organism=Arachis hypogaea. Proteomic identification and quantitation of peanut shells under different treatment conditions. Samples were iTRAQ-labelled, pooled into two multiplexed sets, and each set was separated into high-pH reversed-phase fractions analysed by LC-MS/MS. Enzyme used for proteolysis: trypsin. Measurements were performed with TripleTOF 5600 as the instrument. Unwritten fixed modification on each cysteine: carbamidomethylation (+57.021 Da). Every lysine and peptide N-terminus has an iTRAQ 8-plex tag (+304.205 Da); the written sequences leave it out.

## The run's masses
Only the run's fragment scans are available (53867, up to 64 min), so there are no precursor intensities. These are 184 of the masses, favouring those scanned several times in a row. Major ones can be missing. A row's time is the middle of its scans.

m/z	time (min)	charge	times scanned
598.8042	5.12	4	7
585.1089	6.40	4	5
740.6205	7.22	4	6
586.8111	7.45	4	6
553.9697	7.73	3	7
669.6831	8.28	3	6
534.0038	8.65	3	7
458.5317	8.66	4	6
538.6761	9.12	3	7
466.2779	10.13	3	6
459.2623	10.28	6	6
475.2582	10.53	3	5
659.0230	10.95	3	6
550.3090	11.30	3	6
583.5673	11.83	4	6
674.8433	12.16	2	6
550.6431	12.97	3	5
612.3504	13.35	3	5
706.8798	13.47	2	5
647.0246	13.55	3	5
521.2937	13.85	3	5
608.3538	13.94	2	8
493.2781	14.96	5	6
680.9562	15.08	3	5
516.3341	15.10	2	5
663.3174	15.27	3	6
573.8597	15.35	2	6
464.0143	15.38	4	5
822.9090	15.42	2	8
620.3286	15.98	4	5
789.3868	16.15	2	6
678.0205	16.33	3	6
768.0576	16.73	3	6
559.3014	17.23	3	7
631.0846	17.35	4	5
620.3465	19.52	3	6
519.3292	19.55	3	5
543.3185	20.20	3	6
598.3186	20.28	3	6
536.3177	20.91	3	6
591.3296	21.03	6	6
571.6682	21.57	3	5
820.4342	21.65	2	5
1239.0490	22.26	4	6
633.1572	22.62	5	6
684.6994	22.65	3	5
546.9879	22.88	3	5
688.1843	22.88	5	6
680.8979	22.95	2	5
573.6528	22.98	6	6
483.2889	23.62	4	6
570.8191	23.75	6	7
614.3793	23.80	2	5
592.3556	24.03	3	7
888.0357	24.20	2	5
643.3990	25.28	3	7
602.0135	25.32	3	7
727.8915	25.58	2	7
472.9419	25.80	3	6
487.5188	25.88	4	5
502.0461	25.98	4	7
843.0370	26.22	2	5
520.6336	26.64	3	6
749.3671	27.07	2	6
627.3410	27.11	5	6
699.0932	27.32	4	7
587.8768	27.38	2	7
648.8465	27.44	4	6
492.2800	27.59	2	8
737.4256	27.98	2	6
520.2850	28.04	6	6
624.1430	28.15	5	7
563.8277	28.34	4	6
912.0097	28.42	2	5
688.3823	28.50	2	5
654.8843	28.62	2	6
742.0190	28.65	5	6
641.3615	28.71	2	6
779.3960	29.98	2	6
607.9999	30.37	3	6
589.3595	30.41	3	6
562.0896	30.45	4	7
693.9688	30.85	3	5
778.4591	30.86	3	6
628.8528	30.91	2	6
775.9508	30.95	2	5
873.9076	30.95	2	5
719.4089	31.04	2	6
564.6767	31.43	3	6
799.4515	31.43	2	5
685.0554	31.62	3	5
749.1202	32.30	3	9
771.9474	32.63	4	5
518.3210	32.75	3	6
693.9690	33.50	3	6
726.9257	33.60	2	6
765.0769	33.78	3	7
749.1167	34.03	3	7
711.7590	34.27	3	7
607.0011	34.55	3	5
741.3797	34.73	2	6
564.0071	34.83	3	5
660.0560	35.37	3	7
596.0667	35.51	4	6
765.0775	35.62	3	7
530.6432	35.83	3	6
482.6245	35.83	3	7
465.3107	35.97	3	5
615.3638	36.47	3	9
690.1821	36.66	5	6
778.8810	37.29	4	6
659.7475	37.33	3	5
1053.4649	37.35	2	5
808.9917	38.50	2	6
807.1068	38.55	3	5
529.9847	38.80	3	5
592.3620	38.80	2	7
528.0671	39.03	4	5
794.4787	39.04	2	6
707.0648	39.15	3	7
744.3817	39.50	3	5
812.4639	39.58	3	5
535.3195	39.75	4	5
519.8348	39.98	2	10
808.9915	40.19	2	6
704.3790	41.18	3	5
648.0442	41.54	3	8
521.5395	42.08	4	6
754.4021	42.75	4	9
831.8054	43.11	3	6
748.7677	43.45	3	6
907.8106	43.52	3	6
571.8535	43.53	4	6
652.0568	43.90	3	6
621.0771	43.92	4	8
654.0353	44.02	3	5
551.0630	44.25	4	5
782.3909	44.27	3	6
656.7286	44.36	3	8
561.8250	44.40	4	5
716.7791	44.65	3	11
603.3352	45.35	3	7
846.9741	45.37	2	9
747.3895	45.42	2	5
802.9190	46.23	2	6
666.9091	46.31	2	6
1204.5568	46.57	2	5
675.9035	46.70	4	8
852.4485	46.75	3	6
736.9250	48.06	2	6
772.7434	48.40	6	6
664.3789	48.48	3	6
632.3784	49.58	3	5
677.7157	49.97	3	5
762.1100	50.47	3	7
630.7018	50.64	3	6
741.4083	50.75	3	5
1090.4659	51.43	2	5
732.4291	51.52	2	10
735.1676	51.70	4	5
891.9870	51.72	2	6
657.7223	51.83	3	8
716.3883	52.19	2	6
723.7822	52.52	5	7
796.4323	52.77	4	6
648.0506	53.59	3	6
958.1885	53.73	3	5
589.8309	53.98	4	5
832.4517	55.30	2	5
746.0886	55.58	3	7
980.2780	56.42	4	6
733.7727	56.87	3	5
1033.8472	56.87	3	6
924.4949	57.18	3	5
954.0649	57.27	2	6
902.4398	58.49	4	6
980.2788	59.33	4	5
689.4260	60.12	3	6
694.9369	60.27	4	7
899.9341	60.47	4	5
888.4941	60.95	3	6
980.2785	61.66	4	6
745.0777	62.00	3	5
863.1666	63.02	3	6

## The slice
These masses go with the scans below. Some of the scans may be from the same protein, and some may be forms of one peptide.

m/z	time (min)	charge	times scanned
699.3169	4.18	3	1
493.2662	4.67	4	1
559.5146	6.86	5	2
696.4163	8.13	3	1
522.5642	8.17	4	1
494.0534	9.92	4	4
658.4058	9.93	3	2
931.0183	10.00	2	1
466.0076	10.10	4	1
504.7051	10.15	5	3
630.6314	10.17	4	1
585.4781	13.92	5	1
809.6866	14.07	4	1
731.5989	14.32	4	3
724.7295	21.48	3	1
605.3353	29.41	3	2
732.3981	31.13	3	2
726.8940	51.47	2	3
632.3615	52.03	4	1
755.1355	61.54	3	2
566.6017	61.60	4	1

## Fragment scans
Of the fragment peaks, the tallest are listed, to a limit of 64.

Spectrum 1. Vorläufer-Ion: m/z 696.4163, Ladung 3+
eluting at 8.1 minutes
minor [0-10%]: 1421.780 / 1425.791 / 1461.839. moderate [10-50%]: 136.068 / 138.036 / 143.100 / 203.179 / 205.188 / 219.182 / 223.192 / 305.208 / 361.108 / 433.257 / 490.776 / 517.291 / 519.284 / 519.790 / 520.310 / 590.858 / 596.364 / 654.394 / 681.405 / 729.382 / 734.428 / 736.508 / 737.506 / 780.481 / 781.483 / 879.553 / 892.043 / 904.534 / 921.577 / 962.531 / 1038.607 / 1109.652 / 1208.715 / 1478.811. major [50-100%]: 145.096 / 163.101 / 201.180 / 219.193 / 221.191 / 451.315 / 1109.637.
Annotated peaks: 451.315 (y1 +K), 681.405 (y3 +TE), 780.481 (y4 +V), 879.553 (y5 +V), 737.506 (b1 +K), 1038.607 (b4 +EGD), 1109.637 (b5 +A), 1208.715 (b6 +V), 654.394 (b7 2+ +V)
Hits: {"KEGDAVVVTEK": "99%"}
From: Patellin-3 (Ahy_B03g067309, A0A445A6E4)

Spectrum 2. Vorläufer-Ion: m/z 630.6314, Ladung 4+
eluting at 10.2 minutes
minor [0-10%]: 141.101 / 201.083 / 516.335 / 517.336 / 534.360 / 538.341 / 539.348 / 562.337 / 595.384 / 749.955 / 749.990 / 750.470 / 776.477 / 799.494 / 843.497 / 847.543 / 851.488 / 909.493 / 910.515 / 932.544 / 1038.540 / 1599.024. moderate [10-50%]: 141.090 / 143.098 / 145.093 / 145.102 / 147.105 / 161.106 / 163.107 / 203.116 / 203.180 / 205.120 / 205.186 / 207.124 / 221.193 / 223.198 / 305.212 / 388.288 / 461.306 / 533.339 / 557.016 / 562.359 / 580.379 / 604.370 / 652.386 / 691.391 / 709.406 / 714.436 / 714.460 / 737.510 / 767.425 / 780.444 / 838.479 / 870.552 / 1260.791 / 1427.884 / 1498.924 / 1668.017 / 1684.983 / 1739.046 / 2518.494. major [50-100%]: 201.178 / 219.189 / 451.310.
Annotated peaks: 451.310 (y1 +K), 709.406 (y3 +EE), 780.444 (y4 +A), 851.488 (y5 +A), 737.510 (b1 +K), 1427.884 (b4 +KEE), 714.460 (b4 2+), 1498.924 (b5 +A), 799.494 (b6 2+ +V), 533.339 (b6 3+), 557.016 (b7 3+ +A), 870.552 (b8 2+ +A), 604.370 (b9 3+ +A), 562.359 (y2-H2O), 691.391 (y3-H2O), 305.212 (intact tag)
Hits: {"KKEEAVAAAEEK": "99%"}
From: Patellin-3 (Ahy_B03g067309, A0A445A6E4)

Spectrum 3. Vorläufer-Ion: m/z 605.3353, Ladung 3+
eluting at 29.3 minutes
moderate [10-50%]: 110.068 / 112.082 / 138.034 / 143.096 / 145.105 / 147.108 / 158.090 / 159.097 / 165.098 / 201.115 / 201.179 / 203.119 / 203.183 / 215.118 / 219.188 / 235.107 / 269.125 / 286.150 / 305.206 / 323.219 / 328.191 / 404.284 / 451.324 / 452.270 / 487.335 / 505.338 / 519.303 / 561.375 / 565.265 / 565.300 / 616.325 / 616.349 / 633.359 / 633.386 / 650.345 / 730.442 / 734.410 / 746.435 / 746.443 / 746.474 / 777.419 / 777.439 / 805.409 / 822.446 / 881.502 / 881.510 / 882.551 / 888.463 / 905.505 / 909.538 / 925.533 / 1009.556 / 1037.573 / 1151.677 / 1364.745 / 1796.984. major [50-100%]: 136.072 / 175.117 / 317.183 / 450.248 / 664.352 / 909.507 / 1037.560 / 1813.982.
Annotated peaks: 175.117 (y1 +R), 450.248 (y3 +FQ), 565.265 (y4 +D), 664.352 (y5 +V), 777.419 (y6 +L), 633.359 (b3 +RGD), 317.183 (b3 2+), 746.443 (b4 +L), 909.507 (b5 +Y), 1037.573 (b6 +Q), 1364.745 (b9 +LVD), 158.090 (y1-NH3), 286.150 (y2-NH3), 888.463 (y7-NH3), 616.325 (b3-NH3), 616.349 (b8-H2O 2+), 881.510 (a5), 1813.982 (p)
Hits: {"RGDLYQLVDFQR": "99%"}
From: CN hydrolase domain-containing protein (Ahy_A10g047315, A0A445B273)

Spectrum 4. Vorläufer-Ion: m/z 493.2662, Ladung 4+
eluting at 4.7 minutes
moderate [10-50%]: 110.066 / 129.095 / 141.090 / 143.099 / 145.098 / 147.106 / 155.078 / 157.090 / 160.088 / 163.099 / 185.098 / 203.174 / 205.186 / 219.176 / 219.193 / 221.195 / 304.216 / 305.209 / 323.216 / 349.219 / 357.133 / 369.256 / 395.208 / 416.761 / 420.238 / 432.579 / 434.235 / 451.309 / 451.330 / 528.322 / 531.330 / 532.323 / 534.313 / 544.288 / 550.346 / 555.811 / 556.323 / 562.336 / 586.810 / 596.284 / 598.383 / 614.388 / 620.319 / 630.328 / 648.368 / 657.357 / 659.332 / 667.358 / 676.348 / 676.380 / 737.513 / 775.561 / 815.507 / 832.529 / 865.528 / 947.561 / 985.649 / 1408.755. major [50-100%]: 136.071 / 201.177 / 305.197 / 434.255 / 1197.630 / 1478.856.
Annotated peaks: 304.216 (y2 2+ +RK), 832.529 (y5 +APG), 416.761 (y5 2+), 947.561 (y6 +D), 555.811 (y7 2+ +Y), 1197.630 (y8 +S), 676.380 (y10 2+ +GP), 1408.755 (y11 +G), 434.255 (b1 +E), 676.348 (b4 +QGG), 815.507 (y5-NH3), 667.358 (y10-H2O 2+), 659.332 (b4-NH3), 534.313 (a2), 657.357 (p 3+)
Hits: {"EQGGPSYDAPGRK": "99%"}
From: C2H2-type domain-containing protein (Ahy_B08g090203, A0A444XZR6)

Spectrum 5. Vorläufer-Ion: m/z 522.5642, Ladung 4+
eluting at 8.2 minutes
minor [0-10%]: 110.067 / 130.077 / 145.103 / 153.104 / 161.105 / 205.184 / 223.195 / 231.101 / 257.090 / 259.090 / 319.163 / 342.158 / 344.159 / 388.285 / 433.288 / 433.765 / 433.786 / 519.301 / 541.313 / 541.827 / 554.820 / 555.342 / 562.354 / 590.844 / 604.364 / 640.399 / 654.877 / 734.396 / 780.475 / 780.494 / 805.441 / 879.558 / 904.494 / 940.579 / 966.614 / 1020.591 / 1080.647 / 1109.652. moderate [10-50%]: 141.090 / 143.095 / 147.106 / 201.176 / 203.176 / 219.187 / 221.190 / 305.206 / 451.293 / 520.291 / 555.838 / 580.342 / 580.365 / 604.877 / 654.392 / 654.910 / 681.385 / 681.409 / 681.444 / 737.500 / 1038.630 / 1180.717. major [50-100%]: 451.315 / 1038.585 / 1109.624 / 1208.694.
The same neutral mass as scan 1, at another charge and at about the same time. The peaks in common include scan 1's b4, b5, b6, b7 2+, y1, y3, y4 and y5.
Annotated peaks: 451.315 (y1 +K), 580.365 (y2 +E), 681.409 (y3 +T), 780.475 (y4 +V), 879.558 (y5 +V), 737.500 (b1 +K), 433.786 (b2 2+ +E), 1038.585 (b4 +GD), 1109.652 (b5 +A), 1208.694 (b6 +V), 654.392 (b7 2+ +V), 562.354 (y2-H2O), 1020.591 (b4-H2O), 1180.717 (a6)
Hits: {"KEGDAVVVTEK": "99%"}
From: Patellin-3 (Ahy_B03g067309, A0A445A6E4)

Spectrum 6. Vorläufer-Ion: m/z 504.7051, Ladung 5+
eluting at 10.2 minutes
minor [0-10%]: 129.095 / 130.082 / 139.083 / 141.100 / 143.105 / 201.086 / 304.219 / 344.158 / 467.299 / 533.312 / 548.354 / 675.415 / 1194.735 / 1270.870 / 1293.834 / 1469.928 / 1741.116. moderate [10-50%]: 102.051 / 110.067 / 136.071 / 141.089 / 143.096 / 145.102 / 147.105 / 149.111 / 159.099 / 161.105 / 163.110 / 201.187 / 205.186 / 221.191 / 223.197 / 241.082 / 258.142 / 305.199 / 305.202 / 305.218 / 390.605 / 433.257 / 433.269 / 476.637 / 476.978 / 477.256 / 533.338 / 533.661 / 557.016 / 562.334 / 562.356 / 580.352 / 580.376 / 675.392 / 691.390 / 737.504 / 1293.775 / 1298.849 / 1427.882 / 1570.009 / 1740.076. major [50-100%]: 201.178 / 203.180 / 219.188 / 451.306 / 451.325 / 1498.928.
Same neutral mass as scan 2, in a different charge state and at about the same time. Shared peaks include scan 2's b1, b4, b5, b6 3+ and b7 3+.
Annotated peaks: 451.325 (y1 +K), 580.352 (y2 +E), 737.504 (b1 +K), 390.605 (b2 3+ +K), 1298.849 (b3 +E), 1427.882 (b4 +E), 476.637 (b4 3+), 1498.928 (b5 +A), 533.338 (b6 3+ +V), 557.016 (b7 3+ +A), 1740.076 (b8 +A), 562.356 (y2-H2O), 691.390 (y3-H2O), 1270.870 (a3)
Hits: {"KKEEAVAAAEEK": "99%"}
From: Patellin-3 (Ahy_B03g067309, A0A445A6E4)

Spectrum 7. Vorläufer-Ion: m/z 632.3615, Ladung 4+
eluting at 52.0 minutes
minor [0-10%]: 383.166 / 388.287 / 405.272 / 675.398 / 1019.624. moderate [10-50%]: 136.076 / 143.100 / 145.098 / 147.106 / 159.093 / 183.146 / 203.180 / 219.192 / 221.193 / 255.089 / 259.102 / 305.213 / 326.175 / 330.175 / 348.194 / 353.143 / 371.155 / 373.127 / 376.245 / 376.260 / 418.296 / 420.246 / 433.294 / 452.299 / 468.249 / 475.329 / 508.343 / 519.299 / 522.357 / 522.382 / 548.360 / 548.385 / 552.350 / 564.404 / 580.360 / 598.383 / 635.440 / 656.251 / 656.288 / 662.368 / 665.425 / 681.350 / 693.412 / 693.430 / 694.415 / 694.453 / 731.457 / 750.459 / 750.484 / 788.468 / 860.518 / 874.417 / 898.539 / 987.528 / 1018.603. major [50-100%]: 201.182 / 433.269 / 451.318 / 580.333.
Annotated peaks: 451.318 (y1 +K), 522.357 (y2 +A), 635.440 (y3 +L), 750.459 (y4 +D), 433.269 (b1 +Q), 580.333 (b2 +F), 693.430 (b3 +L), 1018.603 (b6 +PID), 662.368 (y9-NH3 2+), 405.272 (a1), 552.350 (a2), 665.425 (a3), 371.155 (DPAS internal), 305.213 (intact tag)
Hits: {"QFLPIDPASDQLFDLAK": "99%"}
From: Uncharacterized protein (Ahy_B07g088914, A0A444YFW6)

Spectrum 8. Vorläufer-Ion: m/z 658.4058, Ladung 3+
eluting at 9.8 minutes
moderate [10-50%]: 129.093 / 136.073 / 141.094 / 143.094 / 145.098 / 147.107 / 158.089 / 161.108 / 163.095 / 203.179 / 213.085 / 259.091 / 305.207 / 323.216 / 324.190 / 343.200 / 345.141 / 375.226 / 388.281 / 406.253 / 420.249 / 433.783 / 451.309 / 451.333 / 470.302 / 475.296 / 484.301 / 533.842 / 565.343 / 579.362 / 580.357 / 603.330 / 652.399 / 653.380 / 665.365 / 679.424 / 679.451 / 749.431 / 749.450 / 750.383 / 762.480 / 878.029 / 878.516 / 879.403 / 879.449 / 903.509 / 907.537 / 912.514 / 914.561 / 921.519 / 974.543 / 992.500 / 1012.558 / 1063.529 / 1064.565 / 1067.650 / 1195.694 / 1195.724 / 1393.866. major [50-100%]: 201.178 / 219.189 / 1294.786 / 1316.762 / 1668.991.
Annotated peaks: 451.309 (y1 +K), 580.357 (y2 +E), 679.424 (y3 +V), 907.537 (y5 +EV), 433.783 (b2 2+ +KE), 484.301 (b3 2+ +T), 533.842 (b4 2+ +V), 1195.724 (b5 +E), 1294.786 (b6 +V), 1393.866 (b7 +V), 475.296 (b3-H2O 2+), 652.399 (p-H2O 3+)
Hits: {"KETVEVVEK": "99%"}
From: Patellin-3 (Ahy_B03g067309, A0A445A6E4)

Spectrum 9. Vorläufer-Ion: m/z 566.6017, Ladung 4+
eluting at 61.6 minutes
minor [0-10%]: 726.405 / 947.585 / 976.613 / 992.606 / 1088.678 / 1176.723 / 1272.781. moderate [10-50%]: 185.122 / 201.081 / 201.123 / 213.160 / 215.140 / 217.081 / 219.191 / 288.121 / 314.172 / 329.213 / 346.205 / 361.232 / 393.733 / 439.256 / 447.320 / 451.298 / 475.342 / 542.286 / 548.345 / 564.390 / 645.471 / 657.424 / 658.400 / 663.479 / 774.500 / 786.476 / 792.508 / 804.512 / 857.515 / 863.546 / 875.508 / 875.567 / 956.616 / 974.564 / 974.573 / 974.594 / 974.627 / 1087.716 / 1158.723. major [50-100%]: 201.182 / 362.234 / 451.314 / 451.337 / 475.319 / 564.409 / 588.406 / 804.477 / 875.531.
Annotated peaks: 451.314 (y1 +K), 564.409 (y2 +L), 663.479 (y3 +V), 792.508 (y4 +E), 863.546 (y5 +A), 992.606 (y6 +E), 1176.723 (y8 +AL), 362.234 (b1 +G), 475.319 (b2 +L), 588.406 (b3 +L), 804.477 (b5 +SE), 875.508 (b6 +A), 974.573 (b7 +V), 1158.723 (b9 +LA), 774.500 (y4-H2O), 1272.781 (y9-NH3), 657.424 (b4-H2O), 786.476 (b5-H2O), 857.515 (b6-H2O), 447.320 (a2), 201.123 (LS internal), 213.160 (VL internal), 217.081 (SE internal), 288.121 (SEA internal), 314.172 (ALE internal)
Hits: {"GLLSEAVLALEAEVLK": "99%"}
From: Uncharacterized protein (Ahy_B09g094523, A0A444XBF3)

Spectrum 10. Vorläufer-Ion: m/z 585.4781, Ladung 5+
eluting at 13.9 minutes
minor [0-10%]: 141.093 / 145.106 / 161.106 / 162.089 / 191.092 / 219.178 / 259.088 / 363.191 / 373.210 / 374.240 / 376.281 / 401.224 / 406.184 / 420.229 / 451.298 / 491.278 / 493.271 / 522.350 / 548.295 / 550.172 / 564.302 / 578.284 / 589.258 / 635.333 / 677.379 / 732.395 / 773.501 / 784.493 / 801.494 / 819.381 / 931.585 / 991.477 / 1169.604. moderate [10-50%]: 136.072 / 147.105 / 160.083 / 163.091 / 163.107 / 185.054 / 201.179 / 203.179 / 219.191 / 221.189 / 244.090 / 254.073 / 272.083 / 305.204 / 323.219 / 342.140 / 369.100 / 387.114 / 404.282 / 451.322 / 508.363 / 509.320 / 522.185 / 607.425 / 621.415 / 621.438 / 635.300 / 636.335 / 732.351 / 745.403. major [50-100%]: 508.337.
Annotated peaks: 363.191 (y3 +STR), 578.284 (y5 +SQ), 635.300 (y6 +G), 732.351 (y7 +P), 819.381 (y8 +S), 404.282 (b1 +V), 745.403 (b4 +PDE), 589.258 (y12-H2O 2+), 376.281 (a1)
Hits: {"VPDEVSQN(+0.98)GAPSNQGFGDSPGSQSTR": "45%", "VPDEVSQNGAPSN(+0.98)QGFGDSPGSQSTR": "5%"}
From: Protein TIC 40, chloroplastic (Ahy_A01g004188, A0A445EVH0), if the peptide is right

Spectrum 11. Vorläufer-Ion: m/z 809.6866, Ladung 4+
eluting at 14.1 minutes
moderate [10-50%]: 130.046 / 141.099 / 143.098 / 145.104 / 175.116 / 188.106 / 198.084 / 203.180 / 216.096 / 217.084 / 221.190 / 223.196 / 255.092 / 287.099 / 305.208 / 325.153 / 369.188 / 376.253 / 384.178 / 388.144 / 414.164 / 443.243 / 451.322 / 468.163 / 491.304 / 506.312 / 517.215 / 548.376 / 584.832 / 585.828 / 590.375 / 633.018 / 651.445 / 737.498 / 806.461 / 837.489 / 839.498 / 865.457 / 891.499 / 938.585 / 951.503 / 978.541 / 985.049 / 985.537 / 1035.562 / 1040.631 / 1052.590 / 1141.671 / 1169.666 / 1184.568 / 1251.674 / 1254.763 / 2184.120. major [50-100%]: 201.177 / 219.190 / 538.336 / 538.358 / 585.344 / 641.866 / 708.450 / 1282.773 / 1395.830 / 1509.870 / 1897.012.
Annotated peaks: 451.322 (y1 +K), 538.358 (y2 +S), 651.445 (y3 +L), 708.450 (y4 +G), 837.489 (y5 +E), 1052.590 (y7 +NT), 1040.631 (b4), 1169.666 (b5 +E), 585.344 (b5 2+), 641.866 (b6 2+ +I), 1395.830 (b7 +I), 1509.870 (b8 +N), 891.499 (b11 2+ +TGN), 1897.012 (b12 +D), 2184.120 (b15 +ASE), 1035.562 (y7-NH3), 1141.671 (a5), 287.099 (GND internal), 388.144 (TGND internal)
Hits: {"KSSEEIINTGNDASENTEGLSK": "99%"}
From: Glucosidase 2 subunit beta (Ahy_A04g020317, A0A445DHF7)

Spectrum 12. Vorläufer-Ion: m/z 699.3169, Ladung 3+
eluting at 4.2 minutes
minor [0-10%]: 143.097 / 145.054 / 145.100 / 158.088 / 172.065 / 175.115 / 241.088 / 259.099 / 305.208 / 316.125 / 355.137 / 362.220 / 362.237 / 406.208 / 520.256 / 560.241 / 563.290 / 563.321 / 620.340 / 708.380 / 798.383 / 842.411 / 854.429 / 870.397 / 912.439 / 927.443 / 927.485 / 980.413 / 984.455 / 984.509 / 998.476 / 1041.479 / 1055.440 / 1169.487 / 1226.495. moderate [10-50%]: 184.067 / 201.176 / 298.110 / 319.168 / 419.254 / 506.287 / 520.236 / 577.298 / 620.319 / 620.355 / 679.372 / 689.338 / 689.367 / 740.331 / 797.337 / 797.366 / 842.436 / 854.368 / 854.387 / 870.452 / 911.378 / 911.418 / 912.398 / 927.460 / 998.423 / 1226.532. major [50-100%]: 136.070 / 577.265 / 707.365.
Annotated peaks: 319.168 (y3 +GSR), 406.208 (y4 +S), 520.256 (y6 +GG), 577.265 (y7 +G), 740.331 (y8 +Y), 797.366 (y9 +G), 854.368 (y10 +G), 998.423 (y12 +SG), 1055.440 (y13 +G), 1169.487 (y15 +GG), 1226.532 (y16 +G), 362.237 (b1 +G), 419.254 (b2 +G), 506.287 (b3 +S), 620.340 (b5 +GG), 707.365 (b6 +S), 927.443 (b8 +YG), 984.455 (b9 +G), 1041.479 (b10 +G), 560.241 (y7-NH3), 980.413 (y12-H2O), 689.338 (b6-H2O)
Hits: {"GGSGGSYGGGGSGGGYGGGSGSR": "99%"}
From: Keratin, type I cytoskeletal 9 (KRT9, P35527, Homo sapiens) (or a close relative), a common contaminant

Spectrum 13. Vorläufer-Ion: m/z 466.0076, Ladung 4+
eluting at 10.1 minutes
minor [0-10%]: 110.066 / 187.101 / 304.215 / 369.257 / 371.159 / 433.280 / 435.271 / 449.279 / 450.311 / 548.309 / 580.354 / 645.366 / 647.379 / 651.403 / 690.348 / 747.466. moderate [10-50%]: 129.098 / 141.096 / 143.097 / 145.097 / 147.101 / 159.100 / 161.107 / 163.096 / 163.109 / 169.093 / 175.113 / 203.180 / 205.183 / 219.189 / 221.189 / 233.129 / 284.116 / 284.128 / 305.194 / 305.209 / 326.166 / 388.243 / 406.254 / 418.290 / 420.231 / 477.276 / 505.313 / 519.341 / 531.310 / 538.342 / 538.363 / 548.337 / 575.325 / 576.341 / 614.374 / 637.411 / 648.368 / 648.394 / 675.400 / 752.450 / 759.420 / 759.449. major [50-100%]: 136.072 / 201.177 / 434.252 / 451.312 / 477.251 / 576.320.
Annotated peaks: 451.312 (y1 +K), 614.374 (y2 +Y), 576.320 (b3 +N(+0.98)GV), 675.400 (b4 +V), 548.337 (a3)
Hits: {"N(+0.98)GVVPADSTTYK": "35%"}
From: Aconitase/3-isopropylmalate dehydratase large subunit alpha/beta/alpha domain-containing protein (Ahy_A08g041269, A0A445C252), if the peptide is right

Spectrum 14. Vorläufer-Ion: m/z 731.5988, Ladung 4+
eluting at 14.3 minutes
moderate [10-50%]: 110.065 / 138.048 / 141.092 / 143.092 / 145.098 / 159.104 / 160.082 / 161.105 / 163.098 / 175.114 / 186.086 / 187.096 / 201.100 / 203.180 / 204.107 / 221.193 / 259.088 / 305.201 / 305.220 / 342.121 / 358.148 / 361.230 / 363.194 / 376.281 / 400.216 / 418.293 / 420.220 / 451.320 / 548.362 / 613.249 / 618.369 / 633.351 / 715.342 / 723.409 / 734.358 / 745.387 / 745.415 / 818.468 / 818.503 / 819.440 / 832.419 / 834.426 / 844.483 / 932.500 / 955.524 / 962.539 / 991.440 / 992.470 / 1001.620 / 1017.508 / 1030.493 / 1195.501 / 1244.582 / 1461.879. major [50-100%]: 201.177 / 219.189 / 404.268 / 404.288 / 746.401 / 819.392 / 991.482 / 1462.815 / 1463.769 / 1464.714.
Annotated peaks: 363.194 (y3 +STR), 819.392 (y8), 991.440 (y10 +GD), 404.288 (b1 +V), 745.415 (b4 +PDE), 844.483 (b5 +V), 715.342 (y7-NH3), 376.281 (a1)
Hits: {"VPDEVSQN(+0.98)GAPSNQGFGDSPGSQSTR": "40%", "VPDEVSQNGAPSN(+0.98)QGFGDSPGSQSTR": "10%", "VPDEVSQNGAPSNQGFGDSPGSQSTR via the M+1 peak": "5%"}
From: Protein TIC 40, chloroplastic (Ahy_A01g004188, A0A445EVH0), if the peptide is right

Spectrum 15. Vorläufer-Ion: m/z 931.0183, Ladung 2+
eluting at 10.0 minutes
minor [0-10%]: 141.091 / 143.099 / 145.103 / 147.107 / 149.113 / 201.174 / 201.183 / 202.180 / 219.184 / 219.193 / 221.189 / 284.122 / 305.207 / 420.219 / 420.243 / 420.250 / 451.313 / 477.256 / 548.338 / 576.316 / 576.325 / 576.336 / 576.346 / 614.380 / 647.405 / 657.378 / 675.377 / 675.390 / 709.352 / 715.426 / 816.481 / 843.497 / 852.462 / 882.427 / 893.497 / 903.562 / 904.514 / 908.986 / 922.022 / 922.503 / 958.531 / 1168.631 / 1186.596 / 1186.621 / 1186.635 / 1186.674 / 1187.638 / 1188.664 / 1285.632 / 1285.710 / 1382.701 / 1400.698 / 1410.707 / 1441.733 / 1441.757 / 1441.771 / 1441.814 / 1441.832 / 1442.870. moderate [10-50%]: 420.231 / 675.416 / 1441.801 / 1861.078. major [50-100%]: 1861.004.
Annotated peaks: 451.313 (y1 +K), 614.380 (y2 +Y), 715.426 (y3 +T), 816.481 (y4 +T), 1186.621 (y8), 1285.710 (y9 +V), 1441.771 (y11 +GV), 420.243 (b1 +N(+0.98)), 477.256 (b2 +G), 576.325 (b3 +V), 675.390 (b4 +V), 843.497 (b6 +PA), 958.531 (b7 +D), 1410.707 (b11), 1168.631 (y8-H2O), 657.378 (b4-H2O), 548.338 (a3), 647.405 (a4), 1382.701 (a11), 922.022 (p-H2O 2+), 922.503 (p-NH3 2+), 1861.004 (p), 284.122 (PAD internal)
Hits: {"N(+0.98)GVVPADSTTYK": "99%"}
From: Aconitase/3-isopropylmalate dehydratase large subunit alpha/beta/alpha domain-containing protein (Ahy_A08g041269, A0A445C252)

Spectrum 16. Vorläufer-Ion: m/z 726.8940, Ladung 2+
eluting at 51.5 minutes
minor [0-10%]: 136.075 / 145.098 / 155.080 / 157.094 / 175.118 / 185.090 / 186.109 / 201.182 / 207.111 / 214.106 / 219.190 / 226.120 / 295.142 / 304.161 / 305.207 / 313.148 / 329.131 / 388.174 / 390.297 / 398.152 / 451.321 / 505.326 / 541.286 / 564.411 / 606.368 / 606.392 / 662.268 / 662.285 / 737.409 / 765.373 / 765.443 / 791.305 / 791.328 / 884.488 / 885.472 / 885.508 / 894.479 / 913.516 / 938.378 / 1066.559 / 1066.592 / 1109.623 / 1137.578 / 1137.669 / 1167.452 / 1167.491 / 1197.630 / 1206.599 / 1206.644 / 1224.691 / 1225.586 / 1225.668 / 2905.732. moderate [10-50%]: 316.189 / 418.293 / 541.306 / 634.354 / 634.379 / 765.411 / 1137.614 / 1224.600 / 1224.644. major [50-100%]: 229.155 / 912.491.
Annotated peaks: 229.155 (y2 +PL), 316.189 (y3 +S), 541.306 (y6 +PGA), 418.293 (b1 +I), 505.326 (b2 +S), 634.379 (b3 +E), 765.411 (b4 +M), 912.491 (b5 +F), 1066.559 (b7 +PG), 1137.578 (b8 +A), 1224.644 (b9 +S), 894.479 (b5-H2O), 1206.599 (b9-H2O), 390.297 (a1), 606.368 (a3), 884.488 (a5), 226.120 (PGA internal)
Hits: {"ISEMFPGASPL": "99%"}
From: a variant or close relative of Protein TIC 40, chloroplastic (Ahy_A01g004188, A0A445EVH0)

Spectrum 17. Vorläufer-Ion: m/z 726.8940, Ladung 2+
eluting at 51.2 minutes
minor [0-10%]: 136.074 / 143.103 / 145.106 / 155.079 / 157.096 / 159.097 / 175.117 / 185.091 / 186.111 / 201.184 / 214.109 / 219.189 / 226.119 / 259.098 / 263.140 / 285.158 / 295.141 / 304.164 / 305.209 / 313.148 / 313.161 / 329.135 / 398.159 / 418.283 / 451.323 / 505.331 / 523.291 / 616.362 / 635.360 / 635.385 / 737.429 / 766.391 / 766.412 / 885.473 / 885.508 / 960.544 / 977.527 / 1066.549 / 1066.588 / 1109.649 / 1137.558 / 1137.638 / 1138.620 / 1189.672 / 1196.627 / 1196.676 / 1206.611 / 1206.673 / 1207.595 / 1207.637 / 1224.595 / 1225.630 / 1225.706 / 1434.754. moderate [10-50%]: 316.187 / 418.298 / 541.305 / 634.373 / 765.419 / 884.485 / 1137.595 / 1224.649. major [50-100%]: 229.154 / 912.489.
Same precursor as scan 16 and at about the same time. The peaks in common include that scan's b3, b4, b5, b7, b8, y2, y3 and y6.
Annotated peaks: 229.154 (y2 +PL), 316.187 (y3 +S), 541.305 (y6 +PGA), 418.298 (b1 +I), 505.331 (b2 +S), 634.373 (b3 +E), 765.419 (b4 +M), 912.489 (b5 +F), 1066.549 (b7 +PG), 1137.595 (b8 +A), 523.291 (y6-H2O), 616.362 (b3-H2O), 1206.611 (b9-H2O), 884.485 (a5), 157.096 (SP-CO internal), 185.091 (SP internal), 226.119 (PGA internal)
Hits: {"ISEMFPGASPL": "99%"}
From: a variant or close relative of Protein TIC 40, chloroplastic (Ahy_A01g004188, A0A445EVH0)

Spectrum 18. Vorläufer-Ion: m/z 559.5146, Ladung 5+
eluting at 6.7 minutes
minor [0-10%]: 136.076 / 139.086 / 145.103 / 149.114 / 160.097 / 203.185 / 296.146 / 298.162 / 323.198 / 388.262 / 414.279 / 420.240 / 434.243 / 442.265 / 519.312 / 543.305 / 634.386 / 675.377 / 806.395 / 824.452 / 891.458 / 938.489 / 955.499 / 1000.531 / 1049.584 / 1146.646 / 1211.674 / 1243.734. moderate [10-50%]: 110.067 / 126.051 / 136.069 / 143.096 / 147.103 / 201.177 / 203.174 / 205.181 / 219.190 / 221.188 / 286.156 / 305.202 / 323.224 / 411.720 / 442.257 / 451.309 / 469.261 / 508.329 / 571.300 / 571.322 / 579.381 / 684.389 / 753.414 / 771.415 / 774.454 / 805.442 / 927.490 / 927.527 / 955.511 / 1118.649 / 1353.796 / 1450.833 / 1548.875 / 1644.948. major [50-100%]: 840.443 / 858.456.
Annotated peaks: 451.309 (y1 +K), 1353.796 (y6), 1450.833 (y7 +P), 774.454 (y8 2+ +P), 1644.948 (y9 +P), 442.265 (b1 +H), 571.322 (b2 +E), 286.156 (b2 2+), 684.389 (b3 +L), 771.415 (b4 +S), 858.456 (b5 +S), 955.511 (b6 +P), 753.414 (b4-H2O), 840.443 (b5-H2O), 469.261 (b6-H2O 2+), 414.279 (a1)
Hits: {"HELSSPPPPPPPKEEDK": "99%"}
From: Patellin-3 (Ahy_B03g067309, A0A445A6E4)

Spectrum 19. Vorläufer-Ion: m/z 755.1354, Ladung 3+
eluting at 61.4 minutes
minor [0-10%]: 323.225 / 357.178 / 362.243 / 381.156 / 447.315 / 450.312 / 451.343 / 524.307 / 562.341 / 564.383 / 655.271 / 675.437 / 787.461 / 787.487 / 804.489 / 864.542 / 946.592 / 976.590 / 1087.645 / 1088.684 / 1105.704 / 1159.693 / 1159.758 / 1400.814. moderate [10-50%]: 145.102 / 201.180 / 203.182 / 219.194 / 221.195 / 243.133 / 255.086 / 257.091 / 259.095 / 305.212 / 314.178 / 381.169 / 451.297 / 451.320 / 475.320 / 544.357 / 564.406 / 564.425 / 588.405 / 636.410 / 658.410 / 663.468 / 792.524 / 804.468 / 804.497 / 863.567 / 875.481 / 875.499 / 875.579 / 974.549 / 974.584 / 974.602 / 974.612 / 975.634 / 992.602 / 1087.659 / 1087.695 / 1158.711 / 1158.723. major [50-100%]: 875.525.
The same neutral mass as scan 9, at another charge and at about the same time. Shared peaks include scan 9's b6, b7, b9, y1, y2, y3, y4 and y6.
Annotated peaks: 451.320 (y1 +K), 564.406 (y2 +L), 663.468 (y3 +V), 792.524 (y4 +E), 863.567 (y5 +A), 992.602 (y6 +E), 475.320 (b2 +GL), 588.405 (b3 +L), 675.437 (b4 +S), 804.468 (b5 +E), 875.525 (b6 +A), 974.584 (b7 +V), 1087.659 (b8 +L), 1158.711 (b9 +A), 1400.814 (b11 +LE), 1159.693 (y8-NH3), 447.315 (a2), 946.592 (a7), 305.212 (intact tag)
Hits: {"GLLSEAVLALEAEVLK": "99%"}
From: Uncharacterized protein (Ahy_B09g094523, A0A444XBF3)

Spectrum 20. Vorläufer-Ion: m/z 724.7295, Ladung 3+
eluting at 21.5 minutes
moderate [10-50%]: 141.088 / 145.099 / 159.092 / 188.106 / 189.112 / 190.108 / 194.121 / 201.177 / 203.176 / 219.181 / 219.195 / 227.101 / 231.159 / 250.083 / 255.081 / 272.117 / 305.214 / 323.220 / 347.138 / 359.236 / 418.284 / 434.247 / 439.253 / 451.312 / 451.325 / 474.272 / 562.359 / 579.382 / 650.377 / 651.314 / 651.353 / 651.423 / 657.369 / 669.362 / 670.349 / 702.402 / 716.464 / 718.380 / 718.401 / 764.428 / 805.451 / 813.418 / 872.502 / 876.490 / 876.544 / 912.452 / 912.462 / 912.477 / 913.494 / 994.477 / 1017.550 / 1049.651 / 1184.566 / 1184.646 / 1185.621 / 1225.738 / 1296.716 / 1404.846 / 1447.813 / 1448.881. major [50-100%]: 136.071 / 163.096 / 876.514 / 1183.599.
Annotated peaks: 451.325 (y1 +K), 579.382 (y2 +Q), 876.514 (y5 +PEA), 805.451 (y12 2+), 434.247 (b1 +E), 912.462 (b5), 1183.599 (b8 +VGD), 562.359 (y2-NH3), 305.214 (intact tag)
Hits: {"EESYVVGDLPEAQK": "90%"}
From: Patellin-3 (Ahy_B03g067309, A0A445A6E4)

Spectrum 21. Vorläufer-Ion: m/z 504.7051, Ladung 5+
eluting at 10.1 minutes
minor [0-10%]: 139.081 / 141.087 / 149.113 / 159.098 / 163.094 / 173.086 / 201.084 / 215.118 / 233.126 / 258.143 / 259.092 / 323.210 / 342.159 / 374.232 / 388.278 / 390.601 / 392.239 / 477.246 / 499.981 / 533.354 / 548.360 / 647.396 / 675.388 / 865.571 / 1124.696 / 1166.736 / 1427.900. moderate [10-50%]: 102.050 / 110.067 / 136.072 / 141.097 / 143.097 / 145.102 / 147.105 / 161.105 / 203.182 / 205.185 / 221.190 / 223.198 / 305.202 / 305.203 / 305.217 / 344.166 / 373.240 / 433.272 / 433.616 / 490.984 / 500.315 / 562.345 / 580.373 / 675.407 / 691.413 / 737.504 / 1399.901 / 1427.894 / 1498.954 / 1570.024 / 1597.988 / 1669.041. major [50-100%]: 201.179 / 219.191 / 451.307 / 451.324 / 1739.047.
The same precursor as scan 6 and at about the same time. The peaks in common include that scan's b1, b4, b5 and y1.
Annotated peaks: 451.324 (y1 +K), 737.504 (b1 +K), 433.616 (b3 3+ +KE), 1427.900 (b4 +E), 1498.954 (b5 +A), 500.315 (b5 3+), 1597.988 (b6 +V), 1669.041 (b7 +A), 647.396 (b10 3+ +AAE), 562.345 (y2-H2O), 1399.901 (a4)
Hits: {"KKEEAVAAAEEK": "98%"}
From: Patellin-3 (Ahy_B03g067309, A0A445A6E4)

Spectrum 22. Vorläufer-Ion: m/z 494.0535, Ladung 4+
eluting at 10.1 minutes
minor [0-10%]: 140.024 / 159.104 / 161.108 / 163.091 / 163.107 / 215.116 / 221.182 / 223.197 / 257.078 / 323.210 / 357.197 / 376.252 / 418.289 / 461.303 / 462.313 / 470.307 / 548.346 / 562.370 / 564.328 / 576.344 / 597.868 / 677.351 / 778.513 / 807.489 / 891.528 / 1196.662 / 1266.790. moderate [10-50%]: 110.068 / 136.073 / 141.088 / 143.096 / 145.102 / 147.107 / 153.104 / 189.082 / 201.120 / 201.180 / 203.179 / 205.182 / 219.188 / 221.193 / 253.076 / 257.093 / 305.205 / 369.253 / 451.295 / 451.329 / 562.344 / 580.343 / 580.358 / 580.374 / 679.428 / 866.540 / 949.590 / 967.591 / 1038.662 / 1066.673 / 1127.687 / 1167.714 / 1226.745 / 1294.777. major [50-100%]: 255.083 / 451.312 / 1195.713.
Same neutral mass as scan 8, at another charge and at about the same time. Recurring here: scan 8's b5, b6, y1, y2 and y3.
Annotated peaks: 451.312 (y1 +K), 580.358 (y2 +E), 679.428 (y3 +V), 778.513 (y4 +V), 369.253 (b1 2+ +K), 866.540 (b2 +E), 967.591 (b3 +T), 1066.673 (b4 +V), 1195.713 (b5 +E), 1294.777 (b6 +V), 562.344 (y2-H2O), 949.590 (b3-H2O), 1167.714 (a5), 1266.790 (a6)
Hits: {"KETVEVVEK": "99%"}
From: Patellin-3 (Ahy_B03g067309, A0A445A6E4)

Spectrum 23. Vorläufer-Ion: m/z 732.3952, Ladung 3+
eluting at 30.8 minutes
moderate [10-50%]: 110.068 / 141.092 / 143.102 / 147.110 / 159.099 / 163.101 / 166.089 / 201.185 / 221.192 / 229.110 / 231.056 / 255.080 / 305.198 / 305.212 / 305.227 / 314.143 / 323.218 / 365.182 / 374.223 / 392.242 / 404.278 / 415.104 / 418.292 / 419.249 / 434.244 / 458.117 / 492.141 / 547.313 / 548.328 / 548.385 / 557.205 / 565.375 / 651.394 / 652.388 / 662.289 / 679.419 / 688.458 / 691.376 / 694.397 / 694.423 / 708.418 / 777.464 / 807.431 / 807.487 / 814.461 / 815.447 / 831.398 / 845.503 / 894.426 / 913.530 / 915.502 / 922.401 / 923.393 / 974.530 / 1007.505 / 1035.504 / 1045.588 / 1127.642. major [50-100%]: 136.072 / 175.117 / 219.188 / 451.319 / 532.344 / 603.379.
Annotated peaks: 451.319 (y1 +K), 694.397 (y3 +EN), 807.487 (y4 +L), 404.278 (b1 +V), 532.344 (b2 +Q), 603.379 (b3 +A), 845.503 (b5 +LE), 974.530 (b6 +E), 1045.588 (b7 +A), 548.328 (y2-NH3), 305.212 (intact tag)
Hits: {"VQALEEANNDLENK": "99%"}
From: Keratin, type I cytoskeletal 9 (KRT9, P35527, Homo sapiens) (or a close relative), a common contaminant

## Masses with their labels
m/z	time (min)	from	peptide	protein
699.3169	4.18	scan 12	GGSGGSYGGGGSGGGYGGGSGSR	KRT9 of Homo sapiens (or a close relative), a contaminant
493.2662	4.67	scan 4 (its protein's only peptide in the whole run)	EQGGPSYDAPGRK	C2H2-type domain-containing protein (A0A444XZR6) (rests on one peptide)
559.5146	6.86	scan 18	HELSSPPPPPPPKEEDK	Patellin-3 (A0A445A6E4)
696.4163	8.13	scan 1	KEGDAVVVTEK	Patellin-3 (A0A445A6E4)
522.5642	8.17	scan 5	KEGDAVVVTEK	Patellin-3 (A0A445A6E4)
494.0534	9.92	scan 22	KETVEVVEK	Patellin-3 (A0A445A6E4)
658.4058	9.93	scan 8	KETVEVVEK	Patellin-3 (A0A445A6E4)
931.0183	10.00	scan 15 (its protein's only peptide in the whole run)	N(+0.98)GVVPADSTTYK	Aconitase/3-isopropylmalate dehydratase large subunit alpha/beta/alpha domain-containing protein (A0A445C252) (rests on one peptide)
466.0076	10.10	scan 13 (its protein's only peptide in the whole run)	N(+0.98)GVVPADSTTYK (only a guess)	Aconitase/3-isopropylmalate dehydratase large subunit alpha/beta/alpha domain-containing protein (A0A445C252), if the peptide is right (rests on one peptide)
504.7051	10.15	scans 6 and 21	KKEEAVAAAEEK	Patellin-3 (A0A445A6E4)
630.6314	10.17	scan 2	KKEEAVAAAEEK	Patellin-3 (A0A445A6E4)
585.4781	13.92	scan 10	VPDEVSQN(+0.98)GAPSNQGFGDSPGSQSTR (only a guess)	Protein TIC 40, chloroplastic (A0A445EVH0), if the peptide is right
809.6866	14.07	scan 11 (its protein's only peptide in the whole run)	KSSEEIINTGNDASENTEGLSK	Glucosidase 2 subunit beta (A0A445DHF7) (rests on one peptide)
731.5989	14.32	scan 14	VPDEVSQN(+0.98)GAPSNQGFGDSPGSQSTR (only a guess)	Protein TIC 40, chloroplastic (A0A445EVH0), if the peptide is right
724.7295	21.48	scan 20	EESYVVGDLPEAQK	Patellin-3 (A0A445A6E4)
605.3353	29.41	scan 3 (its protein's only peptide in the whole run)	RGDLYQLVDFQR	CN hydrolase domain-containing protein (A0A445B273) (rests on one peptide)
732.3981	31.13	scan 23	VQALEEANNDLENK	KRT9 of Homo sapiens (or a close relative), a contaminant
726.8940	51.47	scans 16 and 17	ISEMFPGASPL	a variant or close relative of Protein TIC 40, chloroplastic (A0A445EVH0)
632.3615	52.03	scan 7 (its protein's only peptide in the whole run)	QFLPIDPASDQLFDLAK	Uncharacterized protein (A0A444YFW6) (rests on one peptide)
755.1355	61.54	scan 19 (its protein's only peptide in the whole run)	GLLSEAVLALEAEVLK	Uncharacterized protein (A0A444XBF3) (rests on one peptide)
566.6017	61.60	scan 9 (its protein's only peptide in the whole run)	GLLSEAVLALEAEVLK	Uncharacterized protein (A0A444XBF3) (rests on one peptide)

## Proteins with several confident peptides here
- Scans 1, 2, 5, 6, 8, 18, 20, 21 and 22: 5 peptides of Patellin-3 (Ahy_B03g067309, A0A445A6E4). These scans cover residues 51-61, 90-103, 120-148 and 232-240 of its 631 residues.
- Scans 12 and 23: 2 peptides of Keratin, type I cytoskeletal 9 (KRT9, P35527, Homo sapiens), a common contaminant. These scans cover residues 171-184 and 491-513 of its 623 residues.